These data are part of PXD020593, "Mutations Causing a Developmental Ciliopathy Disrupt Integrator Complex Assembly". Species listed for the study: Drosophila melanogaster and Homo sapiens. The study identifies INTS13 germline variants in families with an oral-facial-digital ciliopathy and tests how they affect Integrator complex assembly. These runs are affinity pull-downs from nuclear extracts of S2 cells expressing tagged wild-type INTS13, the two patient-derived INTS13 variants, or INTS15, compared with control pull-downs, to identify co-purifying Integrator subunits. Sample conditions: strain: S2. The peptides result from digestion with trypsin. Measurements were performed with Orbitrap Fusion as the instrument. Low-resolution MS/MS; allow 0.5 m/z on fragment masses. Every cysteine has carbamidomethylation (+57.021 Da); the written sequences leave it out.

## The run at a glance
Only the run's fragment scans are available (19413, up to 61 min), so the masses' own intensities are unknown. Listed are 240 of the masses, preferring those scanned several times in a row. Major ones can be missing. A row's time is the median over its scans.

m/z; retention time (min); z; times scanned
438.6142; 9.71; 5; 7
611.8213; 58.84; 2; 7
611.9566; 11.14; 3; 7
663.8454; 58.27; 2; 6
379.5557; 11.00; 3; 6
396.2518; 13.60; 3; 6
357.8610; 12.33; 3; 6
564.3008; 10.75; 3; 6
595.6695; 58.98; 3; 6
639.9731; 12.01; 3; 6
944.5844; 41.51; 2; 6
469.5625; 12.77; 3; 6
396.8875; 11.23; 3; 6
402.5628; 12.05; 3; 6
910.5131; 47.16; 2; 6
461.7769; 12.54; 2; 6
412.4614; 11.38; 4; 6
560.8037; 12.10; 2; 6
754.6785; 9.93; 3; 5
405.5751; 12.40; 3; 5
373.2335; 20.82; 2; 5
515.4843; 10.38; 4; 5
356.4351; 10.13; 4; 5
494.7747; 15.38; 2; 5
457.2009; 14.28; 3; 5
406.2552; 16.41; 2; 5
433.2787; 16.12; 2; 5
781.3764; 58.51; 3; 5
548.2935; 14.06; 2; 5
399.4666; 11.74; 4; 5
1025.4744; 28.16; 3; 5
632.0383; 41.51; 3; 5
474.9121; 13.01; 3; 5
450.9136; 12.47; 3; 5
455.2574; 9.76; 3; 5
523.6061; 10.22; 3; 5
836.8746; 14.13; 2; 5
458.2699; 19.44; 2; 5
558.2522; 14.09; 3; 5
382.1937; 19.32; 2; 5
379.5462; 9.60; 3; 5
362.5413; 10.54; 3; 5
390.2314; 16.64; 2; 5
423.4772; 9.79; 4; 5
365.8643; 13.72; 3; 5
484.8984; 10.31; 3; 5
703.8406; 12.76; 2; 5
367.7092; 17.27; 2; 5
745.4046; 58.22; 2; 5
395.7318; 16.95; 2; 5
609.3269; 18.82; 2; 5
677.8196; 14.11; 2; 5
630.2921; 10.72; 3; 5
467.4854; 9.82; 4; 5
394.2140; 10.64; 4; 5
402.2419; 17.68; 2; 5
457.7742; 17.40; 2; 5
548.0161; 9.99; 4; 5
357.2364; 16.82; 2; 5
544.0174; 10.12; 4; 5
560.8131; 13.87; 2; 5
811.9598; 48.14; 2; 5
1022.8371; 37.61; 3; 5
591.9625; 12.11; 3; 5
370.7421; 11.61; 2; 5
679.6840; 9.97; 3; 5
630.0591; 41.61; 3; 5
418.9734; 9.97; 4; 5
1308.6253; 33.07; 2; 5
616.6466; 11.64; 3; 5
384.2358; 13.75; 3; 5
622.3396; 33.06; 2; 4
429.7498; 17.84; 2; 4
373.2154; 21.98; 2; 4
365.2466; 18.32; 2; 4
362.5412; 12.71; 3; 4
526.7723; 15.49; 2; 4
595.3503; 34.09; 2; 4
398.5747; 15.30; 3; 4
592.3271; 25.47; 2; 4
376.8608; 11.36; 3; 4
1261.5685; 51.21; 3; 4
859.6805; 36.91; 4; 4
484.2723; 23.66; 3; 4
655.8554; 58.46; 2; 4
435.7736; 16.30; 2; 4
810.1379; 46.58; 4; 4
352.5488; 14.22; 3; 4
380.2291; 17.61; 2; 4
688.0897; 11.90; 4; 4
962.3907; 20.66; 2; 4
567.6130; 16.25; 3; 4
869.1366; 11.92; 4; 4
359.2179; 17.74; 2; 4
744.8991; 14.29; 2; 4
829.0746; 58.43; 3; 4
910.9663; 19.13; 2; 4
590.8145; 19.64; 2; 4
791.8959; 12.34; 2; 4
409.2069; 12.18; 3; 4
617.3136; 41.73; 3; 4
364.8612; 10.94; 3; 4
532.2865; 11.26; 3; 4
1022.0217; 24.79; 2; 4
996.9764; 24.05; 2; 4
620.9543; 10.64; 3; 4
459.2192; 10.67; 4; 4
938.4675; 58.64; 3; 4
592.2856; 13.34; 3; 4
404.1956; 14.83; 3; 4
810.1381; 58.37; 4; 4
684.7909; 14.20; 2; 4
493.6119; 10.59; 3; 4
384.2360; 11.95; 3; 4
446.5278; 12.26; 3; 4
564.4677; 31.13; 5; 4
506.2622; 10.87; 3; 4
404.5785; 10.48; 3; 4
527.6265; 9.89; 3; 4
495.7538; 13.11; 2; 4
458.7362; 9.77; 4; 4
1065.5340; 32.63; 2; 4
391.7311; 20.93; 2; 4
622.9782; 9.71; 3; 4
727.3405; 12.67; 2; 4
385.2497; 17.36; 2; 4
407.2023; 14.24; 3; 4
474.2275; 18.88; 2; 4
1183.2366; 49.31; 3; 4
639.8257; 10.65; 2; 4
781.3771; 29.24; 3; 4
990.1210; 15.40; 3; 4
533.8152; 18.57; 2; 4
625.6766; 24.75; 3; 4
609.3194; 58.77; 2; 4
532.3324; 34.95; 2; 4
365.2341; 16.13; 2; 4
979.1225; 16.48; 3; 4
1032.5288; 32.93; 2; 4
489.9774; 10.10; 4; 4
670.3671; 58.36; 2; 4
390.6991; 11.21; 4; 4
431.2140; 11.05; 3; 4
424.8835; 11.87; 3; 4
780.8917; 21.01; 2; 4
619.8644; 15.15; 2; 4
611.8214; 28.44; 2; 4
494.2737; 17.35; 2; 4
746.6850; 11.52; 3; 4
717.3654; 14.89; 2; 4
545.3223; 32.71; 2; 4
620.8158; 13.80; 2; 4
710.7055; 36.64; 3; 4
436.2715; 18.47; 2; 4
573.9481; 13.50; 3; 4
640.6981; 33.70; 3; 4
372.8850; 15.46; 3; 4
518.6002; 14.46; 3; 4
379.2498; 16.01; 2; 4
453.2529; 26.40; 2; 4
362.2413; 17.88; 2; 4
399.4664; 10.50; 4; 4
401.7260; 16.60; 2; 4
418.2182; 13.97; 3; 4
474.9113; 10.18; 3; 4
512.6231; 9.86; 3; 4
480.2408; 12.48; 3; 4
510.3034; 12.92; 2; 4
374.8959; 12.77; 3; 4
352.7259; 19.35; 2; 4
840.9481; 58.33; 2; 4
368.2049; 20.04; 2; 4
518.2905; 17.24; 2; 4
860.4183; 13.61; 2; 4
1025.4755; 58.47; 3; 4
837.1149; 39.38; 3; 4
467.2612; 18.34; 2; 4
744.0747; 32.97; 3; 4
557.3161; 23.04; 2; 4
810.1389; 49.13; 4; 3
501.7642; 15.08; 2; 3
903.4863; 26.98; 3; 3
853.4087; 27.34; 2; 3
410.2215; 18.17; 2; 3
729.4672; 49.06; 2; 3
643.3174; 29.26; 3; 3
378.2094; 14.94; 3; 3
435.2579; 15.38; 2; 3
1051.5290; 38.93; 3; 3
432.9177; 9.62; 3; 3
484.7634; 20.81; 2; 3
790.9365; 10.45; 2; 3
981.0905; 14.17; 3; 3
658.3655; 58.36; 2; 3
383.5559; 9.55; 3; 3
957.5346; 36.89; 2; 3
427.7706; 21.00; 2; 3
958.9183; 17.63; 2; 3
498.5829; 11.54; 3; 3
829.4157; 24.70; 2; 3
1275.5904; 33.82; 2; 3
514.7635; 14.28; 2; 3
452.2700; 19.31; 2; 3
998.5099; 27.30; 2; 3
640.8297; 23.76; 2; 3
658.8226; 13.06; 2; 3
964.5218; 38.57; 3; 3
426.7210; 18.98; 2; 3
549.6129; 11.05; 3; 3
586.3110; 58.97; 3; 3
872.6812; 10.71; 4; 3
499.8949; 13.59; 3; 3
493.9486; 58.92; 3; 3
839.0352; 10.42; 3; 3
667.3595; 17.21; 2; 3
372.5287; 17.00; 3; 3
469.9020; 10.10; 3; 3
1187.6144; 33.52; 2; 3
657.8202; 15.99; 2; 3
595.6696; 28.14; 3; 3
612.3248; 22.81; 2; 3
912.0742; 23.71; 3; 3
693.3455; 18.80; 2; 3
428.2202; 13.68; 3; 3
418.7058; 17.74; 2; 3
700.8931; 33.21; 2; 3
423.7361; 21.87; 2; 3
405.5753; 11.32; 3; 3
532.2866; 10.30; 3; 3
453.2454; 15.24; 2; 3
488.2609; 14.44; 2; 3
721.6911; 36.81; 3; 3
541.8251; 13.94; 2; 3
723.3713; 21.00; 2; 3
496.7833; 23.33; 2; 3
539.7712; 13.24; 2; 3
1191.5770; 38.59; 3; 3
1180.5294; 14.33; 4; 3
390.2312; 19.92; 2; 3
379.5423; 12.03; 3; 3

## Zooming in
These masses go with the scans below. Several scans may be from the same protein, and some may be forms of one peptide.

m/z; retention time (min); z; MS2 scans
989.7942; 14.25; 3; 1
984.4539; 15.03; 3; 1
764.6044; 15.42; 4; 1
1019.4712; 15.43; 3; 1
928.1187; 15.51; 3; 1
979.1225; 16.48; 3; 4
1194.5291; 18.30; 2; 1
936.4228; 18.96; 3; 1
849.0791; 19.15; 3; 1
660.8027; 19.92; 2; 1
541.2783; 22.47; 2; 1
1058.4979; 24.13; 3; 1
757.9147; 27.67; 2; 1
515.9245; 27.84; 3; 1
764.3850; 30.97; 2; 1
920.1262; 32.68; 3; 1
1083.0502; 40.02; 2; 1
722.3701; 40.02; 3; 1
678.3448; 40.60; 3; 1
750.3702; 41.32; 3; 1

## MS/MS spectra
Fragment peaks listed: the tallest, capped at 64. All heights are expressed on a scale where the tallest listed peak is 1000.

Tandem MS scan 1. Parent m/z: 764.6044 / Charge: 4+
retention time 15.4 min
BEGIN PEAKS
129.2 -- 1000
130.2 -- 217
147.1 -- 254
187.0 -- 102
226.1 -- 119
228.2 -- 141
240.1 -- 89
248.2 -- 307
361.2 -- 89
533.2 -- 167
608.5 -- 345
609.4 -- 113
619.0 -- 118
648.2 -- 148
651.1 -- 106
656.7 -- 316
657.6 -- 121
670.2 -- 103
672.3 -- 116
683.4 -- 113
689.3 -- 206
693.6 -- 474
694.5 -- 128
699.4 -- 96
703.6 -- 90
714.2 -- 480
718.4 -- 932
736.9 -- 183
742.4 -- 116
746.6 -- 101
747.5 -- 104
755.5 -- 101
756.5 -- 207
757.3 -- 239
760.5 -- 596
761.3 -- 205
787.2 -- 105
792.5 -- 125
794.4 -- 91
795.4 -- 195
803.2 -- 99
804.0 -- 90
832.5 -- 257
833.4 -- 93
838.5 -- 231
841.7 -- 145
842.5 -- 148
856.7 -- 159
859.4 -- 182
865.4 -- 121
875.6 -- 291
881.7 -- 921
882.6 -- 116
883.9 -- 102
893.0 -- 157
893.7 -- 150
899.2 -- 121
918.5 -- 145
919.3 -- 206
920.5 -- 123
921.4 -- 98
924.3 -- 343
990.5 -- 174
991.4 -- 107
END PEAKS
Marked peaks: 147.1 is y1 +K | 248.2 is y2 +T | 361.2 is y3 +L | 533.2 is y5 +AT | 648.2 is y6 +D | 832.5 is y8 +AL | 919.3 is y9 +S | 990.5 is y10 +A | 736.9 is y14²⁺ | 794.4 is y15²⁺ +D | 656.7 is y18³⁺ +NHE | 714.2 is y20³⁺ +GD | 881.7 is y24³⁺ | 924.3 is y25³⁺ +K | 187.0 is b2 +AD | 672.3 is b6 | 787.2 is b7 +D | 670.2 is b12²⁺ | 792.5 is b14²⁺ +ED | 856.7 is b15²⁺ +E | 899.2 is b8-NH3 or b25³⁺ | 833.4 is y8 isotope | 920.5 is y9 isotope | 991.4 is y10 isotope
Sequences that fit:
1. ADVKEEDEGDNHEDEKPQASALDATLTK, 0.99
From: RRP15-like protein (CG3817, Q9VFE6)

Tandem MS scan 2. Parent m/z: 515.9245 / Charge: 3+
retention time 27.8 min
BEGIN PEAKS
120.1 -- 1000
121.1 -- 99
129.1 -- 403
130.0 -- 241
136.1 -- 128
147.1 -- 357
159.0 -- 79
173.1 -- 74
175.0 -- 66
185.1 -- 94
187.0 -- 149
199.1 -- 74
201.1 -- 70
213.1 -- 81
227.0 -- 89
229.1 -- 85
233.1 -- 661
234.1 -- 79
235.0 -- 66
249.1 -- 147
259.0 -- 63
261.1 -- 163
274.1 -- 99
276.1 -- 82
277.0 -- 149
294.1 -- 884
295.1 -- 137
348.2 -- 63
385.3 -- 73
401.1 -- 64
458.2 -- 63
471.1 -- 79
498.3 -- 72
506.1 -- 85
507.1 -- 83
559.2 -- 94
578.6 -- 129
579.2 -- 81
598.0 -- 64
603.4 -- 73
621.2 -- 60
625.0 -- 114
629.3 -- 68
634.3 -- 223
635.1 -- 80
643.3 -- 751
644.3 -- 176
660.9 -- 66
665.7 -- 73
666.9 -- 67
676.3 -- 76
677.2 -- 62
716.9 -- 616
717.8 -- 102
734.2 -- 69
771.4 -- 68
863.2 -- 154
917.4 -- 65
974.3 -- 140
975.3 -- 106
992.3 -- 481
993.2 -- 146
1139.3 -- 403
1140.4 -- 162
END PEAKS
Marked peaks: 147.1 is y1 +K | 294.1 is y2 +F | 643.3 is y5 +FSD | 578.6 is y9²⁺ | 716.9 is y11²⁺ +FE | 261.1 is b2 +LF | 129.1 is y1-H2O | 276.1 is y2-H2O | 634.3 is y10-H2O²⁺ | 233.1 is a2 | 120.1 is Imm-F | 644.3 is y5 isotope
Sequences that fit:
1. LFEELDRFSDFK, 0.99
From: Borealin (borr, Q9VLD6)

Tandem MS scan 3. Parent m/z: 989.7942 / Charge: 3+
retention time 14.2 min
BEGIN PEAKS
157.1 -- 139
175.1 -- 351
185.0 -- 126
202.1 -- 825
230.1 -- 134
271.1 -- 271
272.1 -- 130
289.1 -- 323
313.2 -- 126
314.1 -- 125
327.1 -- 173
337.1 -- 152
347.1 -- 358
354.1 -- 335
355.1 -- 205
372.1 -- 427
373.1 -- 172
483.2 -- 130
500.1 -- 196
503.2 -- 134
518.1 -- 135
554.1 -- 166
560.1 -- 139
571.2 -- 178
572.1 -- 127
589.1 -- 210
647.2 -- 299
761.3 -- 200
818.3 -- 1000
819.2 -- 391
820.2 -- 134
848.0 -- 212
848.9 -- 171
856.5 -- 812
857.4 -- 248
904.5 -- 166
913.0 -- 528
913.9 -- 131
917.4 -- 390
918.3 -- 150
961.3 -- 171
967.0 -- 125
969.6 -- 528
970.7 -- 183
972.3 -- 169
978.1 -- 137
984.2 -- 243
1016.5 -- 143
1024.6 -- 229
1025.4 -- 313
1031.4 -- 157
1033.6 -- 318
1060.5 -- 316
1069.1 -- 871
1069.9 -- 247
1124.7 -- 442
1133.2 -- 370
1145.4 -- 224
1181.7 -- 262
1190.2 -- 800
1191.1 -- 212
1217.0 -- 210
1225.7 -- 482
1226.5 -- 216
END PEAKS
Marked peaks: 175.1 is y1 +R | 347.1 is y3 +GD | 503.2 is y5 +GV | 560.1 is y6 +G | 647.2 is y7 +S | 761.3 is y8 +N | 818.3 is y9 +G | 917.4 is y10 +V | 1031.4 is y11 +N | 1145.4 is y13 +GG | 856.5 is y20²⁺ | 913.0 is y21²⁺ +L | 969.6 is y22²⁺ +L | 1033.6 is y23²⁺ +Q | 1069.1 is y24²⁺ +A | 1133.2 is y25²⁺ +Q | 1190.2 is y26²⁺ +N | 1225.7 is y27²⁺ +A | 202.1 is b2 +SN | 289.1 is b3 +S | 518.1 is b5 +TQ | 589.1 is b6 +A | 157.1 is y1-H2O | 1024.6 is y23-H2O²⁺ | 185.0 is b2-NH3 | 271.1 is b3-H2O | 500.1 is b5-H2O | 571.2 is b6-H2O or y20³⁺ | 819.2 is y9 isotope | 918.3 is y10 isotope
Sequences that fit:
1. SNSTQANQAQLLHNGGGGSGGNVGNSGGVGDR, 0.99
From: non-specific serine/threonine protein kinase (Tlk, B7Z126)

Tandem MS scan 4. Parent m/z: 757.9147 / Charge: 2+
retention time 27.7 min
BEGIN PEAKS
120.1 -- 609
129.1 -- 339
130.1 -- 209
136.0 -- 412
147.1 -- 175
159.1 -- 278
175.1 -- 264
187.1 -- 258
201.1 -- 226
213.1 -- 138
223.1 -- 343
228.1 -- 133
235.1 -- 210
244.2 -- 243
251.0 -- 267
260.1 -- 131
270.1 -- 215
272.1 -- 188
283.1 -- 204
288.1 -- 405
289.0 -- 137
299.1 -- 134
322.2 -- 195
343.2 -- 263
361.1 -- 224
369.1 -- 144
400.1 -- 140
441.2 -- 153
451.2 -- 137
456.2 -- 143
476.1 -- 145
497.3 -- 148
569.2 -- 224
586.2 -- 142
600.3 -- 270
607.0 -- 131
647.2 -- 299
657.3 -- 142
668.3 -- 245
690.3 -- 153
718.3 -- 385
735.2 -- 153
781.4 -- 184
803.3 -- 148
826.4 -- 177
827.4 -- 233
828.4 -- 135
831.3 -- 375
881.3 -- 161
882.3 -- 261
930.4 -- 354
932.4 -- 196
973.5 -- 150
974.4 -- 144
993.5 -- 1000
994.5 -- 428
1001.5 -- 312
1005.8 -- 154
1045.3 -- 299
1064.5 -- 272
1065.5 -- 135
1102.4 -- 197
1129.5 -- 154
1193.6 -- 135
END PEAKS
Marked peaks: 175.1 is y1 +R | 343.2 is y3 +PA | 456.2 is y4 +L | 569.2 is y5 +L | 668.3 is y6 +V | 781.4 is y7 +I | 993.5 is y9 +PD | 497.3 is y9²⁺ | 1064.5 is y10 +A | 1193.6 is y11 +E | 251.0 is b2 +SY | 322.2 is b3 +A | 451.2 is b4 +E | 228.1 is y2-H2O | 223.1 is a2 | 136.0 is Imm-Y | 994.5 is y9 isotope | 1065.5 is y10 isotope
Sequences that fit:
1. SYAEAPDIVLLPAR, 0.99
From: Simjang, isoform E (simj, M9PF79)

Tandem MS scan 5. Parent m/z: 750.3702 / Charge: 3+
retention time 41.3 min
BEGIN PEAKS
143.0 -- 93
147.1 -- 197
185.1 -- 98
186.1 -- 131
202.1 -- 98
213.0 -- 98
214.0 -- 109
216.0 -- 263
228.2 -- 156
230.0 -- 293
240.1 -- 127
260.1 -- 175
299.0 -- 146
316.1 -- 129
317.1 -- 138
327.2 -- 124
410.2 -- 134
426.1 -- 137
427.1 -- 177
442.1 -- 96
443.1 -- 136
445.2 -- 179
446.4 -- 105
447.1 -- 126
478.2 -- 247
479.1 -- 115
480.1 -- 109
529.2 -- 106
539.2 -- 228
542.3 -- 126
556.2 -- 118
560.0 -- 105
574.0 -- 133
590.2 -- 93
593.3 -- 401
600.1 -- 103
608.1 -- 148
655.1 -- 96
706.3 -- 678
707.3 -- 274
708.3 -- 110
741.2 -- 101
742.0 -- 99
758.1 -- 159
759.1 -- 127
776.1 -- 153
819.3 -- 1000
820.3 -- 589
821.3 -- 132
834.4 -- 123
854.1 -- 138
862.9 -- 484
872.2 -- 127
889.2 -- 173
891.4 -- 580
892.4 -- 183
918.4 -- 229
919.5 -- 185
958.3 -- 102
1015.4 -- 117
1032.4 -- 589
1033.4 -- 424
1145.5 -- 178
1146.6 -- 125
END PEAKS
Marked peaks: 147.1 is y1 +K | 260.1 is y2 +I | 478.2 is y4 +SM | 593.3 is y5 +D | 706.3 is y6 +I | 819.3 is y7 +L | 410.2 is y7²⁺ | 918.4 is y8 +V | 1032.4 is y9 +N | 1145.5 is y10 +I | 230.0 is b2 +DN | 317.1 is b3 +S | 574.0 is b5 +QE | 776.1 is b7 +DS | 889.2 is b8 +L | 1015.4 is y9-NH3 | 299.0 is b3-H2O | 600.1 is b11-H2O²⁺ | 707.3 is y6 isotope | 820.3 is y7 isotope | 1033.4 is y9 isotope | 1146.6 is y10 isotope
Sequences that fit:
1. DNSQEDSLSQINVLIDSMIK, 0.99
From: RE70822p (BAG2, Q9VUQ1)

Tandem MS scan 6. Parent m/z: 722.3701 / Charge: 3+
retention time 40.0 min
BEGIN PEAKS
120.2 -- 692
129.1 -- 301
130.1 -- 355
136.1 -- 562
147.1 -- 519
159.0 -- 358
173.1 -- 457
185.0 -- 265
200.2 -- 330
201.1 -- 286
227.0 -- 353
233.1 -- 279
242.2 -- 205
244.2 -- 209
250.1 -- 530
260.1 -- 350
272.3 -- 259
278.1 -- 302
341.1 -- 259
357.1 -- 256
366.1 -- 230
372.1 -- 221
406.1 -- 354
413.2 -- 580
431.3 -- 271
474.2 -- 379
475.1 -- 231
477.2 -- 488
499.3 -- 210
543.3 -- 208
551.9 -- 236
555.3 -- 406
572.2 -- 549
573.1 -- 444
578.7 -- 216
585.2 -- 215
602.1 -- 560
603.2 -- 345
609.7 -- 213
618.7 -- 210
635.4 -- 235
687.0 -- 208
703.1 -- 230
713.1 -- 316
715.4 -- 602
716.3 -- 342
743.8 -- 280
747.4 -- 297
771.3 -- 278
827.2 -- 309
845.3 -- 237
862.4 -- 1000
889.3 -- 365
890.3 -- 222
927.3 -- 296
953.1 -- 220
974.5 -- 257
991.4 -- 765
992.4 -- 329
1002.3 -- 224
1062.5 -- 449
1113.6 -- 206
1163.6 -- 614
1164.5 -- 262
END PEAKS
Marked peaks: 147.1 is y1 +K | 260.1 is y2 +L | 474.2 is y4 +DV | 715.4 is y6 +LQ | 862.4 is y7 +F | 991.4 is y8 +E | 1062.5 is y9 +A | 1163.6 is y10 +T | 278.1 is b2 +NY | 406.1 is b3 +Q | 477.2 is b4 +A | 703.1 is b6 +PE | 889.3 is b7 +W | 1002.3 is b8 +L | 129.1 is y1-H2O | 341.1 is y3-H2O | 585.2 is y5-NH3 | 543.3 is b9-H2O²⁺ | 578.7 is b10-H2O²⁺ | 250.1 is a2 | 845.3 is y14²⁺ or y7-NH3 | 120.2 is Imm-F | 136.1 is Imm-Y | 159.0 is Imm-W | 716.3 is y6 isotope | 890.3 is b7 isotope | 992.4 is y8 isotope | 1164.5 is y10 isotope
Sequences that fit:
1. NYQAPEWLTAEFLQDVLK, 0.99
From: RE13429p (CG10634, Q8IGW2)

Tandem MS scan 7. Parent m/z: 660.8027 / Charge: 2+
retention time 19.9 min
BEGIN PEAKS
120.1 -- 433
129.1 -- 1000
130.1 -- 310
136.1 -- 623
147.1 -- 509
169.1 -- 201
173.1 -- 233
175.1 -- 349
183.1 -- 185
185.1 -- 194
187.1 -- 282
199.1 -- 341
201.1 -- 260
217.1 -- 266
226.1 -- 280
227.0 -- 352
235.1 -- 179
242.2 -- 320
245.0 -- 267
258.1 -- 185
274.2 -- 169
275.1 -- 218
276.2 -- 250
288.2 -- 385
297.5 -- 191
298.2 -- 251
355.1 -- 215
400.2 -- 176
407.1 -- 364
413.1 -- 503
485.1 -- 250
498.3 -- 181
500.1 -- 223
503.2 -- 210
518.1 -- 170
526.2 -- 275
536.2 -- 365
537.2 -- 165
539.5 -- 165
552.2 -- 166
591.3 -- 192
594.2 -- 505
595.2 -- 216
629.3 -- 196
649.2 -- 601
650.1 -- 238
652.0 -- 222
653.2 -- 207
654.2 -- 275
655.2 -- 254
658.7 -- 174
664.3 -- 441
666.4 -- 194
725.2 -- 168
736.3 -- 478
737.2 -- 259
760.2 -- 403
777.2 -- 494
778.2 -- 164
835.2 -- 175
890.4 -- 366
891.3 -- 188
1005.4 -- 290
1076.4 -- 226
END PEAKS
Marked peaks: 147.1 is y1 +K | 276.2 is y2 +E | 407.1 is y3 +M | 536.2 is y4 +E | 649.2 is y5 +L | 777.2 is y6 +Q | 890.4 is y7 +L | 1005.4 is y8 +D | 503.2 is y8²⁺ | 1076.4 is y9 +A | 245.0 is b2 +ED | 129.1 is y1-H2O | 518.1 is y4-H2O | 227.0 is b2-H2O | 413.1 is b4-H2O | 526.2 is b5-H2O | 654.2 is b6-H2O | 217.1 is a2 | 652.0 is precursor-H2O²⁺ | 537.2 is y4 isotope | 650.1 is y5 isotope | 778.2 is y6 isotope | 891.3 is y7 isotope
Sequences that fit:
1. EDADLQLEMEK, 0.99
From: non-specific serine/threonine protein kinase (Tlk, B7Z126)

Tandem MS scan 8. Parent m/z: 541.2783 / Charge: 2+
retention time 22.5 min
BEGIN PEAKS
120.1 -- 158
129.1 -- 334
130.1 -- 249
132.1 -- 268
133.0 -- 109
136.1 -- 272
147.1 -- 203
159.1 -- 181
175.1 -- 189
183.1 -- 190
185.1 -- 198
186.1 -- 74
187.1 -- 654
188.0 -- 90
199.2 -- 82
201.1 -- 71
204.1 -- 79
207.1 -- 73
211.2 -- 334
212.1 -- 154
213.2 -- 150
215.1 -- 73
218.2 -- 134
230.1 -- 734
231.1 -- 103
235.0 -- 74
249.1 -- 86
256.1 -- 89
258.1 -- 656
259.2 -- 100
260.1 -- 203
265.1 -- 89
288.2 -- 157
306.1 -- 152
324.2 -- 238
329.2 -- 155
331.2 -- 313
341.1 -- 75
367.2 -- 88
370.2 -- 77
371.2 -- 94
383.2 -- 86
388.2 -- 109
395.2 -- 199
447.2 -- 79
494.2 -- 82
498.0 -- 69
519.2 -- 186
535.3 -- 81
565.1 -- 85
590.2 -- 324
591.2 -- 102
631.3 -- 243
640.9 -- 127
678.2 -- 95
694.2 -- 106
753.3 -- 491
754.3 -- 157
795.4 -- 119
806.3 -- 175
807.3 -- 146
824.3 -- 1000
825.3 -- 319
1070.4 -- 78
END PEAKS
Marked peaks: 147.1 is y1 +K | 260.1 is y2 +L | 388.2 is y3 +Q | 519.2 is y4 +M | 590.2 is y5 +A | 753.3 is y6 +Y | 824.3 is y7 +A | 258.1 is b2 +AW | 329.2 is b3 +A | 694.2 is b6 +YAM | 129.1 is y1-H2O | 370.2 is y3-H2O | 371.2 is y3-NH3 | 230.1 is a2 | 136.1 is Imm-Y | 159.1 is Imm-W | 591.2 is y5 isotope | 754.3 is y6 isotope | 825.3 is y7 isotope
Sequences that fit:
1. AWAYAMQLK, 0.99
From: Signal recognition particle subunit SRP68 (Srp68, Q9VSS2)

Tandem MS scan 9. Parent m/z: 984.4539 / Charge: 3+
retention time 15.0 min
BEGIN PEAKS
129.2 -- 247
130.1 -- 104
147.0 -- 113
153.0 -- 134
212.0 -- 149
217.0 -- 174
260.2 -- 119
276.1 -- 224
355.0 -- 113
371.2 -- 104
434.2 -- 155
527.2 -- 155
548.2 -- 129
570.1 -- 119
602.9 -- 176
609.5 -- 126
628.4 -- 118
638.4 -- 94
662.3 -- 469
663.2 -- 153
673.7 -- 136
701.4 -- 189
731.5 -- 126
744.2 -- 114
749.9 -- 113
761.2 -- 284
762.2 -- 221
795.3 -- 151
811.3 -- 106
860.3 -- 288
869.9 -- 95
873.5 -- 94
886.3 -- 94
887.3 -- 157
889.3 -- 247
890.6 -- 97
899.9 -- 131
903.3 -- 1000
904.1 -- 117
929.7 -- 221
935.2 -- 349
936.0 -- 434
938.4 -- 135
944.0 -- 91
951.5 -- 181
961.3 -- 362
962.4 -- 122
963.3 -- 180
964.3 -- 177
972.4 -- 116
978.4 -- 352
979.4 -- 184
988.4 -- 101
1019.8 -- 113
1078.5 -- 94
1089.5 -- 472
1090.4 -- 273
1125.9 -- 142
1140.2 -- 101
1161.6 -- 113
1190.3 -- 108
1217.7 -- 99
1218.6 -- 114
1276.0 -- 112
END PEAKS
Marked peaks: 147.0 is y1 +K | 260.2 is y2 +L | 434.2 is y4 +SS | 548.2 is y5 +N | 662.3 is y6 +N | 761.2 is y7 +V | 860.3 is y8 +V | 961.3 is y9 +T | 1089.5 is y11 +GA | 1217.7 is y13 +GA | 609.5 is y13²⁺ | 1125.9 is y26²⁺ | 1161.6 is y27²⁺ +A | 276.1 is b2 +KM[Oxidation] | 889.3 is b8 | 602.9 is b11²⁺ +ADE | 638.4 is b12²⁺ +A | 887.3 is b20-H2O²⁺ | 951.5 is b22-H2O²⁺ | 978.4 is precursor-H2O³⁺ | 663.2 is y6 isotope | 962.4 is y9 isotope | 1090.4 is y11 isotope
Sequences that fit:
1. KM[Oxidation]PPCATSADEAGSGGGSGGAGATVVNNSSLK, 0.99
From: non-specific serine/threonine protein kinase (Tlk, B7Z126)

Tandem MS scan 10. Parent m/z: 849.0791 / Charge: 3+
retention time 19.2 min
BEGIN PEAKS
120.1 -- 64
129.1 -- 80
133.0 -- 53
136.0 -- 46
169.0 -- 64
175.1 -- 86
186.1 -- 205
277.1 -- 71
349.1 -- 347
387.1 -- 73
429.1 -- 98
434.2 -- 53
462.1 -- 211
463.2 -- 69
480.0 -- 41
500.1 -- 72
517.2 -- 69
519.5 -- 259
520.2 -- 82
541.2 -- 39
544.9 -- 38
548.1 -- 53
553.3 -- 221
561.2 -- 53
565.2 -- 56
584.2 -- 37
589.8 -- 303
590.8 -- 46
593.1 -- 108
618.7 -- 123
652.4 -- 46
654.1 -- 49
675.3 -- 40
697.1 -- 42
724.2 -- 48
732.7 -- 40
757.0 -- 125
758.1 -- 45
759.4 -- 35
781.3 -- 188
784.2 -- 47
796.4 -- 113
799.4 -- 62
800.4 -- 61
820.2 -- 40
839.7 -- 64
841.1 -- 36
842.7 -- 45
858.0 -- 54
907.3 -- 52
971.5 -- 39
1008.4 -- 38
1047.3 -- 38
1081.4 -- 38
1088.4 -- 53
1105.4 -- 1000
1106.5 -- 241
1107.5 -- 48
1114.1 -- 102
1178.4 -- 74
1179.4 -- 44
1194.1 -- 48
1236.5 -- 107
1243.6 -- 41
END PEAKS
Marked peaks: 175.1 is y1 +R | 349.1 is y3 +SS | 784.2 is y8 | 1178.4 is y12 | 589.8 is y12²⁺ | 858.0 is y17²⁺ | 971.5 is y19²⁺ +NI | 1114.1 is y22²⁺ +GDL | 1194.1 is y23²⁺ +C | 796.4 is y23³⁺ | 781.3 is b15²⁺ | 593.1 is y6-NH3 | 1105.4 is y22-H2O²⁺ or y22-NH3²⁺ | 1179.4 is y12 isotope
Sequences that fit:
1. SACGDLNILHSAKPPSISSSSSSSR, 0.99
From: Borealin (borr, Q9VLD6)

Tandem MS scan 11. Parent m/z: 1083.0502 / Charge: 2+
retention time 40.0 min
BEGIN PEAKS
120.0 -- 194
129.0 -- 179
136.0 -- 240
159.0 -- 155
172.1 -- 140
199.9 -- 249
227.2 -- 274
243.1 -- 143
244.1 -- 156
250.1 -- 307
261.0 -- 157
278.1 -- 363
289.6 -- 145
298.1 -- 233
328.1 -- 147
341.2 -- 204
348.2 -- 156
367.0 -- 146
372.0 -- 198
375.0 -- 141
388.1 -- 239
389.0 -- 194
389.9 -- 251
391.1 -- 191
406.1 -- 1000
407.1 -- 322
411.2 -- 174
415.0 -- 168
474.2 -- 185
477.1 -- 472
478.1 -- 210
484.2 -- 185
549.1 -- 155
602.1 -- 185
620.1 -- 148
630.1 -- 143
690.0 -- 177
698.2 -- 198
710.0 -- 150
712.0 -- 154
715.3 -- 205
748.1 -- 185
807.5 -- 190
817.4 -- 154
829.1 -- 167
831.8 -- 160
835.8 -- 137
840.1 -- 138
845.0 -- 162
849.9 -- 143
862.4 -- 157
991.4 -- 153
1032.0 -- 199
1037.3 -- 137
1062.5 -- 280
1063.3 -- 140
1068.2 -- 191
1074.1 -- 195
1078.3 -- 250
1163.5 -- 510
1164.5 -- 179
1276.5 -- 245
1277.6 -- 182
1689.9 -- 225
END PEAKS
Same neutral mass as scan 6, in a different charge state and at about the same time. The peaks in common include scan 6's b3, b4, y4, y6, y7, y8, y9 and y10.
Marked peaks: 474.2 is y4 | 602.1 is y5 +Q | 715.3 is y6 +L | 862.4 is y7 +F | 991.4 is y8 +E | 1062.5 is y9 +A | 1163.5 is y10 +T | 845.0 is y14²⁺ | 278.1 is b2 +NY | 406.1 is b3 +Q | 477.1 is b4 +A | 129.0 is y1-H2O | 243.1 is y2-NH3 | 341.2 is y3-H2O | 698.2 is y6-NH3 | 261.0 is b2-NH3 | 388.1 is b3-H2O | 250.1 is a2 | 1074.1 is precursor-H2O²⁺ | 120.0 is Imm-F | 136.0 is Imm-Y | 159.0 is Imm-W | 407.1 is b3 isotope | 1063.3 is y9 isotope | 1164.5 is y10 isotope
Sequences that fit:
1. NYQAPEWLTAEFLQDVLK, 0.99
From: RE13429p (CG10634, Q8IGW2)

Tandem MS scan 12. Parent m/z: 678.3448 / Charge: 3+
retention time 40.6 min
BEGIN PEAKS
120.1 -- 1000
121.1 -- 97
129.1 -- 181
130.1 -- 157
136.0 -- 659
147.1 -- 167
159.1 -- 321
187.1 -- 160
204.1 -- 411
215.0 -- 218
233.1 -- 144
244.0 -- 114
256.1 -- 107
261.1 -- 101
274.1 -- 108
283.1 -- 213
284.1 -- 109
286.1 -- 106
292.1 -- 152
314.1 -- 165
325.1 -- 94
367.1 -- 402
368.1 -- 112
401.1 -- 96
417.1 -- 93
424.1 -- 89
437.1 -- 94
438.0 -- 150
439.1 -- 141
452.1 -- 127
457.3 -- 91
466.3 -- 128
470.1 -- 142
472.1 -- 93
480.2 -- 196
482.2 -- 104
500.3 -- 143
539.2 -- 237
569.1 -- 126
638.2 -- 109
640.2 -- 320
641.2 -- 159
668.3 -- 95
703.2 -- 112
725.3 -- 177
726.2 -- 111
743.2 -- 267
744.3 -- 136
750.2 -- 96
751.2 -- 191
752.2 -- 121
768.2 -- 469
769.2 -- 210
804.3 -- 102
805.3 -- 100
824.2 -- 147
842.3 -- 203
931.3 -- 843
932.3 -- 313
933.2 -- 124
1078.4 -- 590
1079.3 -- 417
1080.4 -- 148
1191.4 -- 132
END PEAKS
Marked peaks: 147.1 is y1 +K | 204.1 is y2 +G | 367.1 is y3 +Y | 480.2 is y4 +L | 640.2 is y5 +C | 768.2 is y6 +Q | 931.3 is y7 +Y | 466.3 is y7²⁺ | 1078.4 is y8 +F | 1191.4 is y9 +I | 215.0 is b2 +VD | 314.1 is b3 +V | 500.3 is b4 +W | 743.2 is b7 +SVG | 842.3 is b8 +V | 751.2 is y6-NH3 | 482.2 is b4-H2O | 569.1 is b5-H2O | 668.3 is b6-H2O | 725.3 is b7-H2O | 286.1 is a3 | 472.1 is a4 | 187.1 is a2 or y2-NH3 | 120.1 is Imm-F | 136.0 is Imm-Y | 159.1 is Imm-W | 368.1 is y3 isotope | 641.2 is y5 isotope | 744.3 is b7 isotope | 752.2 is y6-NH3 isotope | 769.2 is y6 isotope | 932.3 is y7 isotope | 1079.3 is y8 isotope
Sequences that fit:
1. VDVWSVGVIFYQCLYGK, 0.99
From: non-specific serine/threonine protein kinase (Tlk, B7Z126)

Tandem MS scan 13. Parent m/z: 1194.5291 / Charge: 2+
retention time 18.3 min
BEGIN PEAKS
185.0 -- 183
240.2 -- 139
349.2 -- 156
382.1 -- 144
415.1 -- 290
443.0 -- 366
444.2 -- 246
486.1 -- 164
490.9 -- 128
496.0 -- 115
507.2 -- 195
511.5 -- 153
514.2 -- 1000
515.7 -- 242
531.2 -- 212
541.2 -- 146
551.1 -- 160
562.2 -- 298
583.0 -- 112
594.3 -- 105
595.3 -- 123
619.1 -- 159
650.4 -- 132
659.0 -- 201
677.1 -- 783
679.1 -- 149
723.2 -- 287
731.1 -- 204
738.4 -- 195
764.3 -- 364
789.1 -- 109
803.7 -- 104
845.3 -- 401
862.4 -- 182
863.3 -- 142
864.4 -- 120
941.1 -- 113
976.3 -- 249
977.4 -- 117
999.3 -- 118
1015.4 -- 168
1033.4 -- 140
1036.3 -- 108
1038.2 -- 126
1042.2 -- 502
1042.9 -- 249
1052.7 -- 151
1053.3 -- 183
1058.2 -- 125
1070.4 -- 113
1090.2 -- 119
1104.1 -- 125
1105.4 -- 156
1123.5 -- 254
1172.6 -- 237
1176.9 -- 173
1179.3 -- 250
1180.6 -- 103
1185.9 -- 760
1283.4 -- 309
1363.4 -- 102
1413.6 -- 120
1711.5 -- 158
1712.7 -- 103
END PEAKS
Marked peaks: 349.2 is y3 +TTK | 507.2 is y5 +GT | 594.3 is y6 +S | 723.2 is y7 +E | 1053.3 is y10 +NSE | 1283.4 is y12 +DD | 1711.5 is y16 | 1042.2 is y19²⁺ +HAY | 443.0 is b4 | 514.2 is b5 +A | 677.1 is b6 +Y | 764.3 is b7 +S | 976.3 is b9 +VL | 1105.4 is b10 +E | 1036.3 is y10-NH3 | 496.0 is b5-H2O | 659.0 is b6-H2O | 845.3 is b8-H2O | 415.1 is a4 | 486.1 is a5 | 977.4 is b9 isotope | 1712.7 is y16 isotope
Sequences that fit:
1. FSAHAYSVLEDDNSEESGTTTK, 0.99
From: Signal recognition particle subunit SRP68 (Srp68, Q9VSS2)

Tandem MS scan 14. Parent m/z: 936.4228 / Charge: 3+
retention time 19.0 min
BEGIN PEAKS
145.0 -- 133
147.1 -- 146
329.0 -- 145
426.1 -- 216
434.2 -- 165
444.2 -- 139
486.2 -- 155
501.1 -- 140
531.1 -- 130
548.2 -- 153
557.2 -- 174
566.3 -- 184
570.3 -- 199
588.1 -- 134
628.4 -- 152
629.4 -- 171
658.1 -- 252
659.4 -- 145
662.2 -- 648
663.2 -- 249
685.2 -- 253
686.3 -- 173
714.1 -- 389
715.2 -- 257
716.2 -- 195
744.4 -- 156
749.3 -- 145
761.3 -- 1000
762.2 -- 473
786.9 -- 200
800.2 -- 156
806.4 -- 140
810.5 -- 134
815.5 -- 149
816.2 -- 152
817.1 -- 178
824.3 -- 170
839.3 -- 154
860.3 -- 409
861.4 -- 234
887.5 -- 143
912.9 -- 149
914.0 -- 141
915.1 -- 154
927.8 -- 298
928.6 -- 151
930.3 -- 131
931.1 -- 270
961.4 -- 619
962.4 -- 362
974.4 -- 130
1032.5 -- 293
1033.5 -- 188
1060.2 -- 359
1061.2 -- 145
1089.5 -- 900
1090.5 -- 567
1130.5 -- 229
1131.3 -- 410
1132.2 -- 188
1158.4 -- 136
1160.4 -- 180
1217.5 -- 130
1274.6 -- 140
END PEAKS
Relative to scan 9, this peptide measures about 144.09 Da lighter. Recurring here: scan 9's y4, y5, y6, y7, y8, y9, y11 and y13.
Marked peaks: 147.1 is y1 +K | 434.2 is y4 +SSL | 548.2 is y5 +N | 662.2 is y6 +N | 761.3 is y7 +V | 860.3 is y8 +V | 961.4 is y9 +T | 1032.5 is y10 +A | 1089.5 is y11 +G | 1160.4 is y12 +A | 1217.5 is y13 +G | 1274.6 is y14 +G | 810.5 is y19²⁺ | 839.3 is y20²⁺ +G | 486.2 is b4 | 557.2 is b5 +A | 658.1 is b6 +T | 816.2 is b8 +SA | 931.1 is b9 +D | 1060.2 is b10 +E | 1131.3 is b11 +A | 824.3 is b19²⁺ | 974.4 is b23²⁺ | 1130.5 is b26²⁺ +VVN | 786.9 is b18-H2O²⁺ | 663.2 is y6 isotope | 762.2 is y7 isotope | 861.4 is y8 isotope | 962.4 is y9 isotope | 1033.5 is y10 isotope | 1061.2 is b10 isotope | 1090.5 is y11 isotope | 1132.2 is b11 isotope
Sequences that fit:
1. MPPCATSADEAGSGGGSGGAGATVVNNSSLK, 0.99
From: non-specific serine/threonine protein kinase (Tlk, B7Z126)

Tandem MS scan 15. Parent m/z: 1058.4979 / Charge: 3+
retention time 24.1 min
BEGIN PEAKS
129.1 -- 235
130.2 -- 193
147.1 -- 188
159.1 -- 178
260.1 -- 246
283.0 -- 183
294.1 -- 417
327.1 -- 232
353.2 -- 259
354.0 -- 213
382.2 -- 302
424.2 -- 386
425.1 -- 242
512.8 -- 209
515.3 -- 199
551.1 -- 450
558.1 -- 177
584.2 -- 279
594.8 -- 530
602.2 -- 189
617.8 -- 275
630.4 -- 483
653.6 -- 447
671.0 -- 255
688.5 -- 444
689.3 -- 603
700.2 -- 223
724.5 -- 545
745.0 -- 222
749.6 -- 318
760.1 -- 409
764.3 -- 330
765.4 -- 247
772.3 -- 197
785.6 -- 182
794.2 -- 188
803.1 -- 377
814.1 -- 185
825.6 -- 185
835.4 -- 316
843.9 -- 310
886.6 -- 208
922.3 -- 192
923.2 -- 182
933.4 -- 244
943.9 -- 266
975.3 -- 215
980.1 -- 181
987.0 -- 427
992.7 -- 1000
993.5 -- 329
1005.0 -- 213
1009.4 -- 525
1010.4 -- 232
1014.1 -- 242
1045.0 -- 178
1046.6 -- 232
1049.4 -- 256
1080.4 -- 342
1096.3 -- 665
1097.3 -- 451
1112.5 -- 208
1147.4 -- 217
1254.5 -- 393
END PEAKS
Marked peaks: 147.1 is y1 +K | 294.1 is y2 +F | 551.1 is y4 +QE | 764.3 is y6 +NV | 835.4 is y7 +A | 922.3 is y8 +S | 1009.4 is y9 +S | 1254.5 is y12 +SAS | 515.3 is b6 | 602.2 is b7 +S | 724.5 is b18²⁺ | 760.1 is b19²⁺ +A | 803.1 is b20²⁺ +S | 129.1 is y1-H2O | 843.9 is b21-H2O²⁺ | 584.2 is b7-H2O or y11²⁺ | 1010.4 is y9 isotope
Sequences that fit:
1. STPSAASGSSTSAAAAAAASVASGSASSSANVQEFK, 0.90
From: General transcription factor IIF subunit 1 (TfIIFalpha, Q05913)

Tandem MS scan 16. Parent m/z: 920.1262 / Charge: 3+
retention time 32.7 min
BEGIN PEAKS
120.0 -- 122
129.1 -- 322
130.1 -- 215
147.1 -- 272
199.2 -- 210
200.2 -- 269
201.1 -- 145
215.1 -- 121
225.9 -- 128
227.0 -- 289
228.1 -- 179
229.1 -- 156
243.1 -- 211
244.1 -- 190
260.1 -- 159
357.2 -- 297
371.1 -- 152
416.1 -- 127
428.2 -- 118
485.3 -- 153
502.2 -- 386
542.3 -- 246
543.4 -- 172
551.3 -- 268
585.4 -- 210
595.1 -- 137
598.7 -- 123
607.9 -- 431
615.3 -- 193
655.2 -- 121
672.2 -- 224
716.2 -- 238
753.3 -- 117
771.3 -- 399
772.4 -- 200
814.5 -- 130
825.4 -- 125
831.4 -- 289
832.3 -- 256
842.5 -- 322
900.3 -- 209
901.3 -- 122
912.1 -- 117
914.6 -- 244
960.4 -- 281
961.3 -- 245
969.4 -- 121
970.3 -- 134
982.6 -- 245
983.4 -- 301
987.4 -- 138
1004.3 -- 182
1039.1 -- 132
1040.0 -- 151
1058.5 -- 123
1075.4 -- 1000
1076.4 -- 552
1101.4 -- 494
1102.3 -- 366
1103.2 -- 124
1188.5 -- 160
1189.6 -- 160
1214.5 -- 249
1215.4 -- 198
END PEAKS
Marked peaks: 147.1 is y1 +K | 260.1 is y2 +I | 502.2 is y4 +NQ | 615.3 is y5 +L | 831.4 is y7 +DT | 416.1 is y7²⁺ | 960.4 is y8 +E | 1075.4 is y9 +D | 1188.5 is y10 +L | 357.2 is b3 +KLD | 428.2 is b4 +A | 672.2 is b6 +DE | 771.3 is b7 +V | 900.3 is b8 +E | 987.4 is b9 +S | 1101.4 is b10 +N | 551.3 is b10²⁺ | 1214.5 is b11 +L | 607.9 is b11²⁺ | 842.5 is b15²⁺ | 129.1 is y1-H2O | 243.1 is y2-NH3 | 371.1 is y3-NH3 | 753.3 is b7-H2O | 969.4 is b9-H2O | 970.3 is b9-NH3 | 655.2 is b6-NH3 or b12-H2O²⁺ | 716.2 is y6 or y12²⁺ | 772.4 is b7 isotope | 901.3 is b8 isotope | 1076.4 is y9 isotope | 1102.3 is b10 isotope | 1215.4 is b11 isotope
Sequences that fit:
1. KLDADEVESNLLENLDEDTLNQIK, 0.99
From: Borealin (borr, Q9VLD6)

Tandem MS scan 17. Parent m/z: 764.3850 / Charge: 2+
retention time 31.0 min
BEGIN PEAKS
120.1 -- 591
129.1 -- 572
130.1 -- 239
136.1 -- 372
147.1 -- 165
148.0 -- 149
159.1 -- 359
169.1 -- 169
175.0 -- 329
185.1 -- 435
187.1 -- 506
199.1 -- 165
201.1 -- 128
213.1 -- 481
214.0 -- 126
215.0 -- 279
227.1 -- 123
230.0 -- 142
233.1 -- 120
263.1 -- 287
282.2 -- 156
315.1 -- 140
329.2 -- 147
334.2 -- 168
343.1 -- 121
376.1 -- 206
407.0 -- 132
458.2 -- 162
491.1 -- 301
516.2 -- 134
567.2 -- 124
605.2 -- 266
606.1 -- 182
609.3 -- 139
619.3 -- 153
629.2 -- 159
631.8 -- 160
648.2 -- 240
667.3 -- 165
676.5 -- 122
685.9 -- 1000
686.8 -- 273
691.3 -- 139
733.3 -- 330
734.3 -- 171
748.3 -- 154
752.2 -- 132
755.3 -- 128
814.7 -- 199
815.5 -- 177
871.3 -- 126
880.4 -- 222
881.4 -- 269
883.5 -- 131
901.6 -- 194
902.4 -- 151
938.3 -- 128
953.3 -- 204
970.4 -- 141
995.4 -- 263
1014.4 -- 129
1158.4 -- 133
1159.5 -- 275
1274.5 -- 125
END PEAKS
Marked peaks: 263.1 is y2 +DE | 376.1 is y3 +L | 667.3 is y6 +SGF | 215.0 is b2 +TI | 343.1 is b3 +K | 619.3 is b5 +EF | 748.3 is b6 +E | 187.1 is a2 | 315.1 is a3 | 755.3 is precursor-H2O²⁺ | 120.1 is Imm-F
Sequences that fit:
1. TIKEFELSGFLDE, 0.98
From: RE13429p (CG10634, Q8IGW2)

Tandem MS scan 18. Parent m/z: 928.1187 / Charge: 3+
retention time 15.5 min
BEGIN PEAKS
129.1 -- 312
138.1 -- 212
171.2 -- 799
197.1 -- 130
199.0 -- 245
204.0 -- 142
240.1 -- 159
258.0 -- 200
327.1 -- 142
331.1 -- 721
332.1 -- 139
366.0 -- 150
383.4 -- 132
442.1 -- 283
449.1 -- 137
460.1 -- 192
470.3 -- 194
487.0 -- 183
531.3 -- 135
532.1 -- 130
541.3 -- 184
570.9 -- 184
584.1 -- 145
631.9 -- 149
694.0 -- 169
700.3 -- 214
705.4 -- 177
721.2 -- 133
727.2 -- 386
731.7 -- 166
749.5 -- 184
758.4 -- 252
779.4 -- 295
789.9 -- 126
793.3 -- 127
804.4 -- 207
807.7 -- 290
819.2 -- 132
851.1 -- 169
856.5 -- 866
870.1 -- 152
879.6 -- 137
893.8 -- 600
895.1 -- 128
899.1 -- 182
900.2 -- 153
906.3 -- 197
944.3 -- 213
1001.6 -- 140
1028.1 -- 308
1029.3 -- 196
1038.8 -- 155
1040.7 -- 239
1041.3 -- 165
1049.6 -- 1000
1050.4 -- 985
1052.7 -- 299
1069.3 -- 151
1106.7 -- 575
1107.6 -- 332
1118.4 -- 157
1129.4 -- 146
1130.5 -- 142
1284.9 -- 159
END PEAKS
Marked peaks: 331.1 is y3 +PSK | 460.1 is y4 +E | 531.3 is y5 +A | 727.2 is y7 +PV | 1129.4 is y11 | 694.0 is y13²⁺ +EK | 807.7 is y15²⁺ +VQ | 893.8 is y17²⁺ +GD | 944.3 is y18²⁺ +T | 1049.6 is y20²⁺ +PN | 1106.7 is y21²⁺ +N | 199.0 is b2 +VV | 327.1 is b3 +Q | 129.1 is y1-H2O | 442.1 is y4-H2O | 171.2 is a2 | 1028.1 is y10 or b19²⁺
Sequences that fit:
1. VVQEDNPNTGDVQEKTETAPVAEPSK, 0.99
From: Signal recognition particle subunit SRP68 (Srp68, Q9VSS2)

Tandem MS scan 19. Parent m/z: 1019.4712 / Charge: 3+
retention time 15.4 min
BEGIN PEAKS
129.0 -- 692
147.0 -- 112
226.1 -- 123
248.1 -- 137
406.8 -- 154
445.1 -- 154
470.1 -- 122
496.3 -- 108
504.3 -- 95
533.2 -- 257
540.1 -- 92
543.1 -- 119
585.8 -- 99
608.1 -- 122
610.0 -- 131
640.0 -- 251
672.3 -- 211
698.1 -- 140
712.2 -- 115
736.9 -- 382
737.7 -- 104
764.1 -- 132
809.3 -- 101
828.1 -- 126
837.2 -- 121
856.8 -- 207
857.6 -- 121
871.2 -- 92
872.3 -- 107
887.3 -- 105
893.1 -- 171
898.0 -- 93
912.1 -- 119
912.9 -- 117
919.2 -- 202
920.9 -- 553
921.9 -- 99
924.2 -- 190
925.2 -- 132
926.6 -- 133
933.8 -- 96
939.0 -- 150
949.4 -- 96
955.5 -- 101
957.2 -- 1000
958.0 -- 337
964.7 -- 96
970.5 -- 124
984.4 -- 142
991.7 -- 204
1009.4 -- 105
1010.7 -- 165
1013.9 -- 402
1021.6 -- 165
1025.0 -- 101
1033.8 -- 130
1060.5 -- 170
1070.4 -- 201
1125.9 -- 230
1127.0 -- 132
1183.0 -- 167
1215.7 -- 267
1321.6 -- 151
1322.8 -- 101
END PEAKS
Marked peaks: 147.0 is y1 +K | 248.1 is y2 +T | 533.2 is y5 +ATL | 1215.7 is y12 | 736.9 is y14²⁺ +EK | 984.4 is y18²⁺ | 924.2 is y25³⁺ | 957.2 is y26³⁺ +V | 543.1 is b5 | 672.3 is b6 +E | 856.8 is b15²⁺ | 920.9 is b16²⁺ +K | 970.5 is b27³⁺ | 129.0 is y1-H2O | 445.1 is y4-NH3 | 1070.4 is b10-H2O or y20²⁺ | 1321.6 is y24²⁺ or b12-H2O
Sequences that fit:
1. ADVKEEDEGDNHEDEKPQASALDATLTK selected as M+1, 0.90
From: RRP15-like protein (CG3817, Q9VFE6)

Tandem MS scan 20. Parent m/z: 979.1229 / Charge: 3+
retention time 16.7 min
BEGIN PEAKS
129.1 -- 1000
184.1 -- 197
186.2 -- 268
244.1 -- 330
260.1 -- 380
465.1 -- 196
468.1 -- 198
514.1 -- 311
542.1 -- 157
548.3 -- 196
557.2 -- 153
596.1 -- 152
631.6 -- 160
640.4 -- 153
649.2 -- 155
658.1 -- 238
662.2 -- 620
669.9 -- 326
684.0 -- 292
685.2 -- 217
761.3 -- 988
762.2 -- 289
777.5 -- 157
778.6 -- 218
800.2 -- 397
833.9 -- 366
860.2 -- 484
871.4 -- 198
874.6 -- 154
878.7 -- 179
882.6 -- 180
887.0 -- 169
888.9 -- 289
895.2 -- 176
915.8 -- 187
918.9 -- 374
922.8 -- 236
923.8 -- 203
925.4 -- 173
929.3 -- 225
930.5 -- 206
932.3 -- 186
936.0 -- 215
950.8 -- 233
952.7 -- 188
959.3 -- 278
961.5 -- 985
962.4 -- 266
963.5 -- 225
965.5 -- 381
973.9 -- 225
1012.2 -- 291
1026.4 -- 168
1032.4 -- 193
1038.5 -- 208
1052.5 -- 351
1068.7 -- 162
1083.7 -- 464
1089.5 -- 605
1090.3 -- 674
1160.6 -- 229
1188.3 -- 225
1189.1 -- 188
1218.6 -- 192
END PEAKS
Against scan 9, this peptide measures about 15.99 Da lighter. The peaks in common include scan 9's y5, y6, y7, y9 and y11.
Marked peaks: 548.3 is y5 | 662.2 is y6 +N | 761.3 is y7 +V | 961.5 is y9 +TV | 1032.4 is y10 +A | 1089.5 is y11 +G | 1160.6 is y12 +A | 874.6 is y21²⁺ | 1188.3 is b11 | 860.2 is b19²⁺ | 1038.5 is b24²⁺ | 129.1 is y1-H2O | 596.1 is b5-H2O | 260.1 is y2 or b2 | 762.2 is y7 isotope | 962.4 is y9 isotope
Sequences that fit:
1. KMPPCATSADEAGSGGGSGGAGATVVNNSSLK, 0.90
From: non-specific serine/threonine protein kinase (Tlk, B7Z126)

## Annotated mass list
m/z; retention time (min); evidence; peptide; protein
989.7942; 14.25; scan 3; SNSTQANQAQLLHNGGGGSGGNVGNSGGVGDR; Tlk
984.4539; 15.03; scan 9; KM[Oxidation]PPCATSADEAGSGGGSGGAGATVVNNSSLK; Tlk
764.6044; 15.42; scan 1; ADVKEEDEGDNHEDEKPQASALDATLTK; CG3817
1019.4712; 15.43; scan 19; ADVKEEDEGDNHEDEKPQASALDATLTK selected as M+1; CG3817
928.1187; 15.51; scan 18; VVQEDNPNTGDVQEKTETAPVAEPSK; Srp68
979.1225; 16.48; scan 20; KMPPCATSADEAGSGGGSGGAGATVVNNSSLK; Tlk
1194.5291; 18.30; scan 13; FSAHAYSVLEDDNSEESGTTTK; Srp68
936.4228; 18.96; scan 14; MPPCATSADEAGSGGGSGGAGATVVNNSSLK; Tlk
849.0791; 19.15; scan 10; SACGDLNILHSAKPPSISSSSSSSR; borr
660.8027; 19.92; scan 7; EDADLQLEMEK; Tlk
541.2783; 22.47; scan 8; AWAYAMQLK; Srp68
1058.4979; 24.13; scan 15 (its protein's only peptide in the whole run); STPSAASGSSTSAAAAAAASVASGSASSSANVQEFK; TfIIFalpha (rests on one peptide)
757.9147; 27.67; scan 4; SYAEAPDIVLLPAR; simj
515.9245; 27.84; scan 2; LFEELDRFSDFK; borr
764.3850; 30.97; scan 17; TIKEFELSGFLDE; RE13429p (Q8IGW2)
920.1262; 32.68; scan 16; KLDADEVESNLLENLDEDTLNQIK; borr
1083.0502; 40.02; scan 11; NYQAPEWLTAEFLQDVLK; RE13429p (Q8IGW2)
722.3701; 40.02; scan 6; NYQAPEWLTAEFLQDVLK; RE13429p (Q8IGW2)
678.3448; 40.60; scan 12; VDVWSVGVIFYQCLYGK; Tlk
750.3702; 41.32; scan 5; DNSQEDSLSQINVLIDSMIK; BAG2

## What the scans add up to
- Scans 2, 10 and 16: 3 peptides of Borealin (borr, Q9VLD6). These scans cover residues 74-85, 163-187 and 273-296 of its 315 residues.
- Scans 3, 7, 9, 12, 14 and 20: 5 peptides of non-specific serine/threonine protein kinase (Tlk, B7Z126). These scans cover residues 458-489, 1019-1050, 1107-1117 and 1350-1366 of its 1489 residues.
- Scans 6, 11 and 17: 2 peptides of RE13429p (CG10634, Q8IGW2). These scans cover residues 40-57 and 438-450 of its 450 residues.
- Scans 8, 13 and 18: 3 peptides of Signal recognition particle subunit SRP68 (Srp68, Q9VSS2). These scans cover residues 2-27, 109-117 and 496-517 of its 604 residues.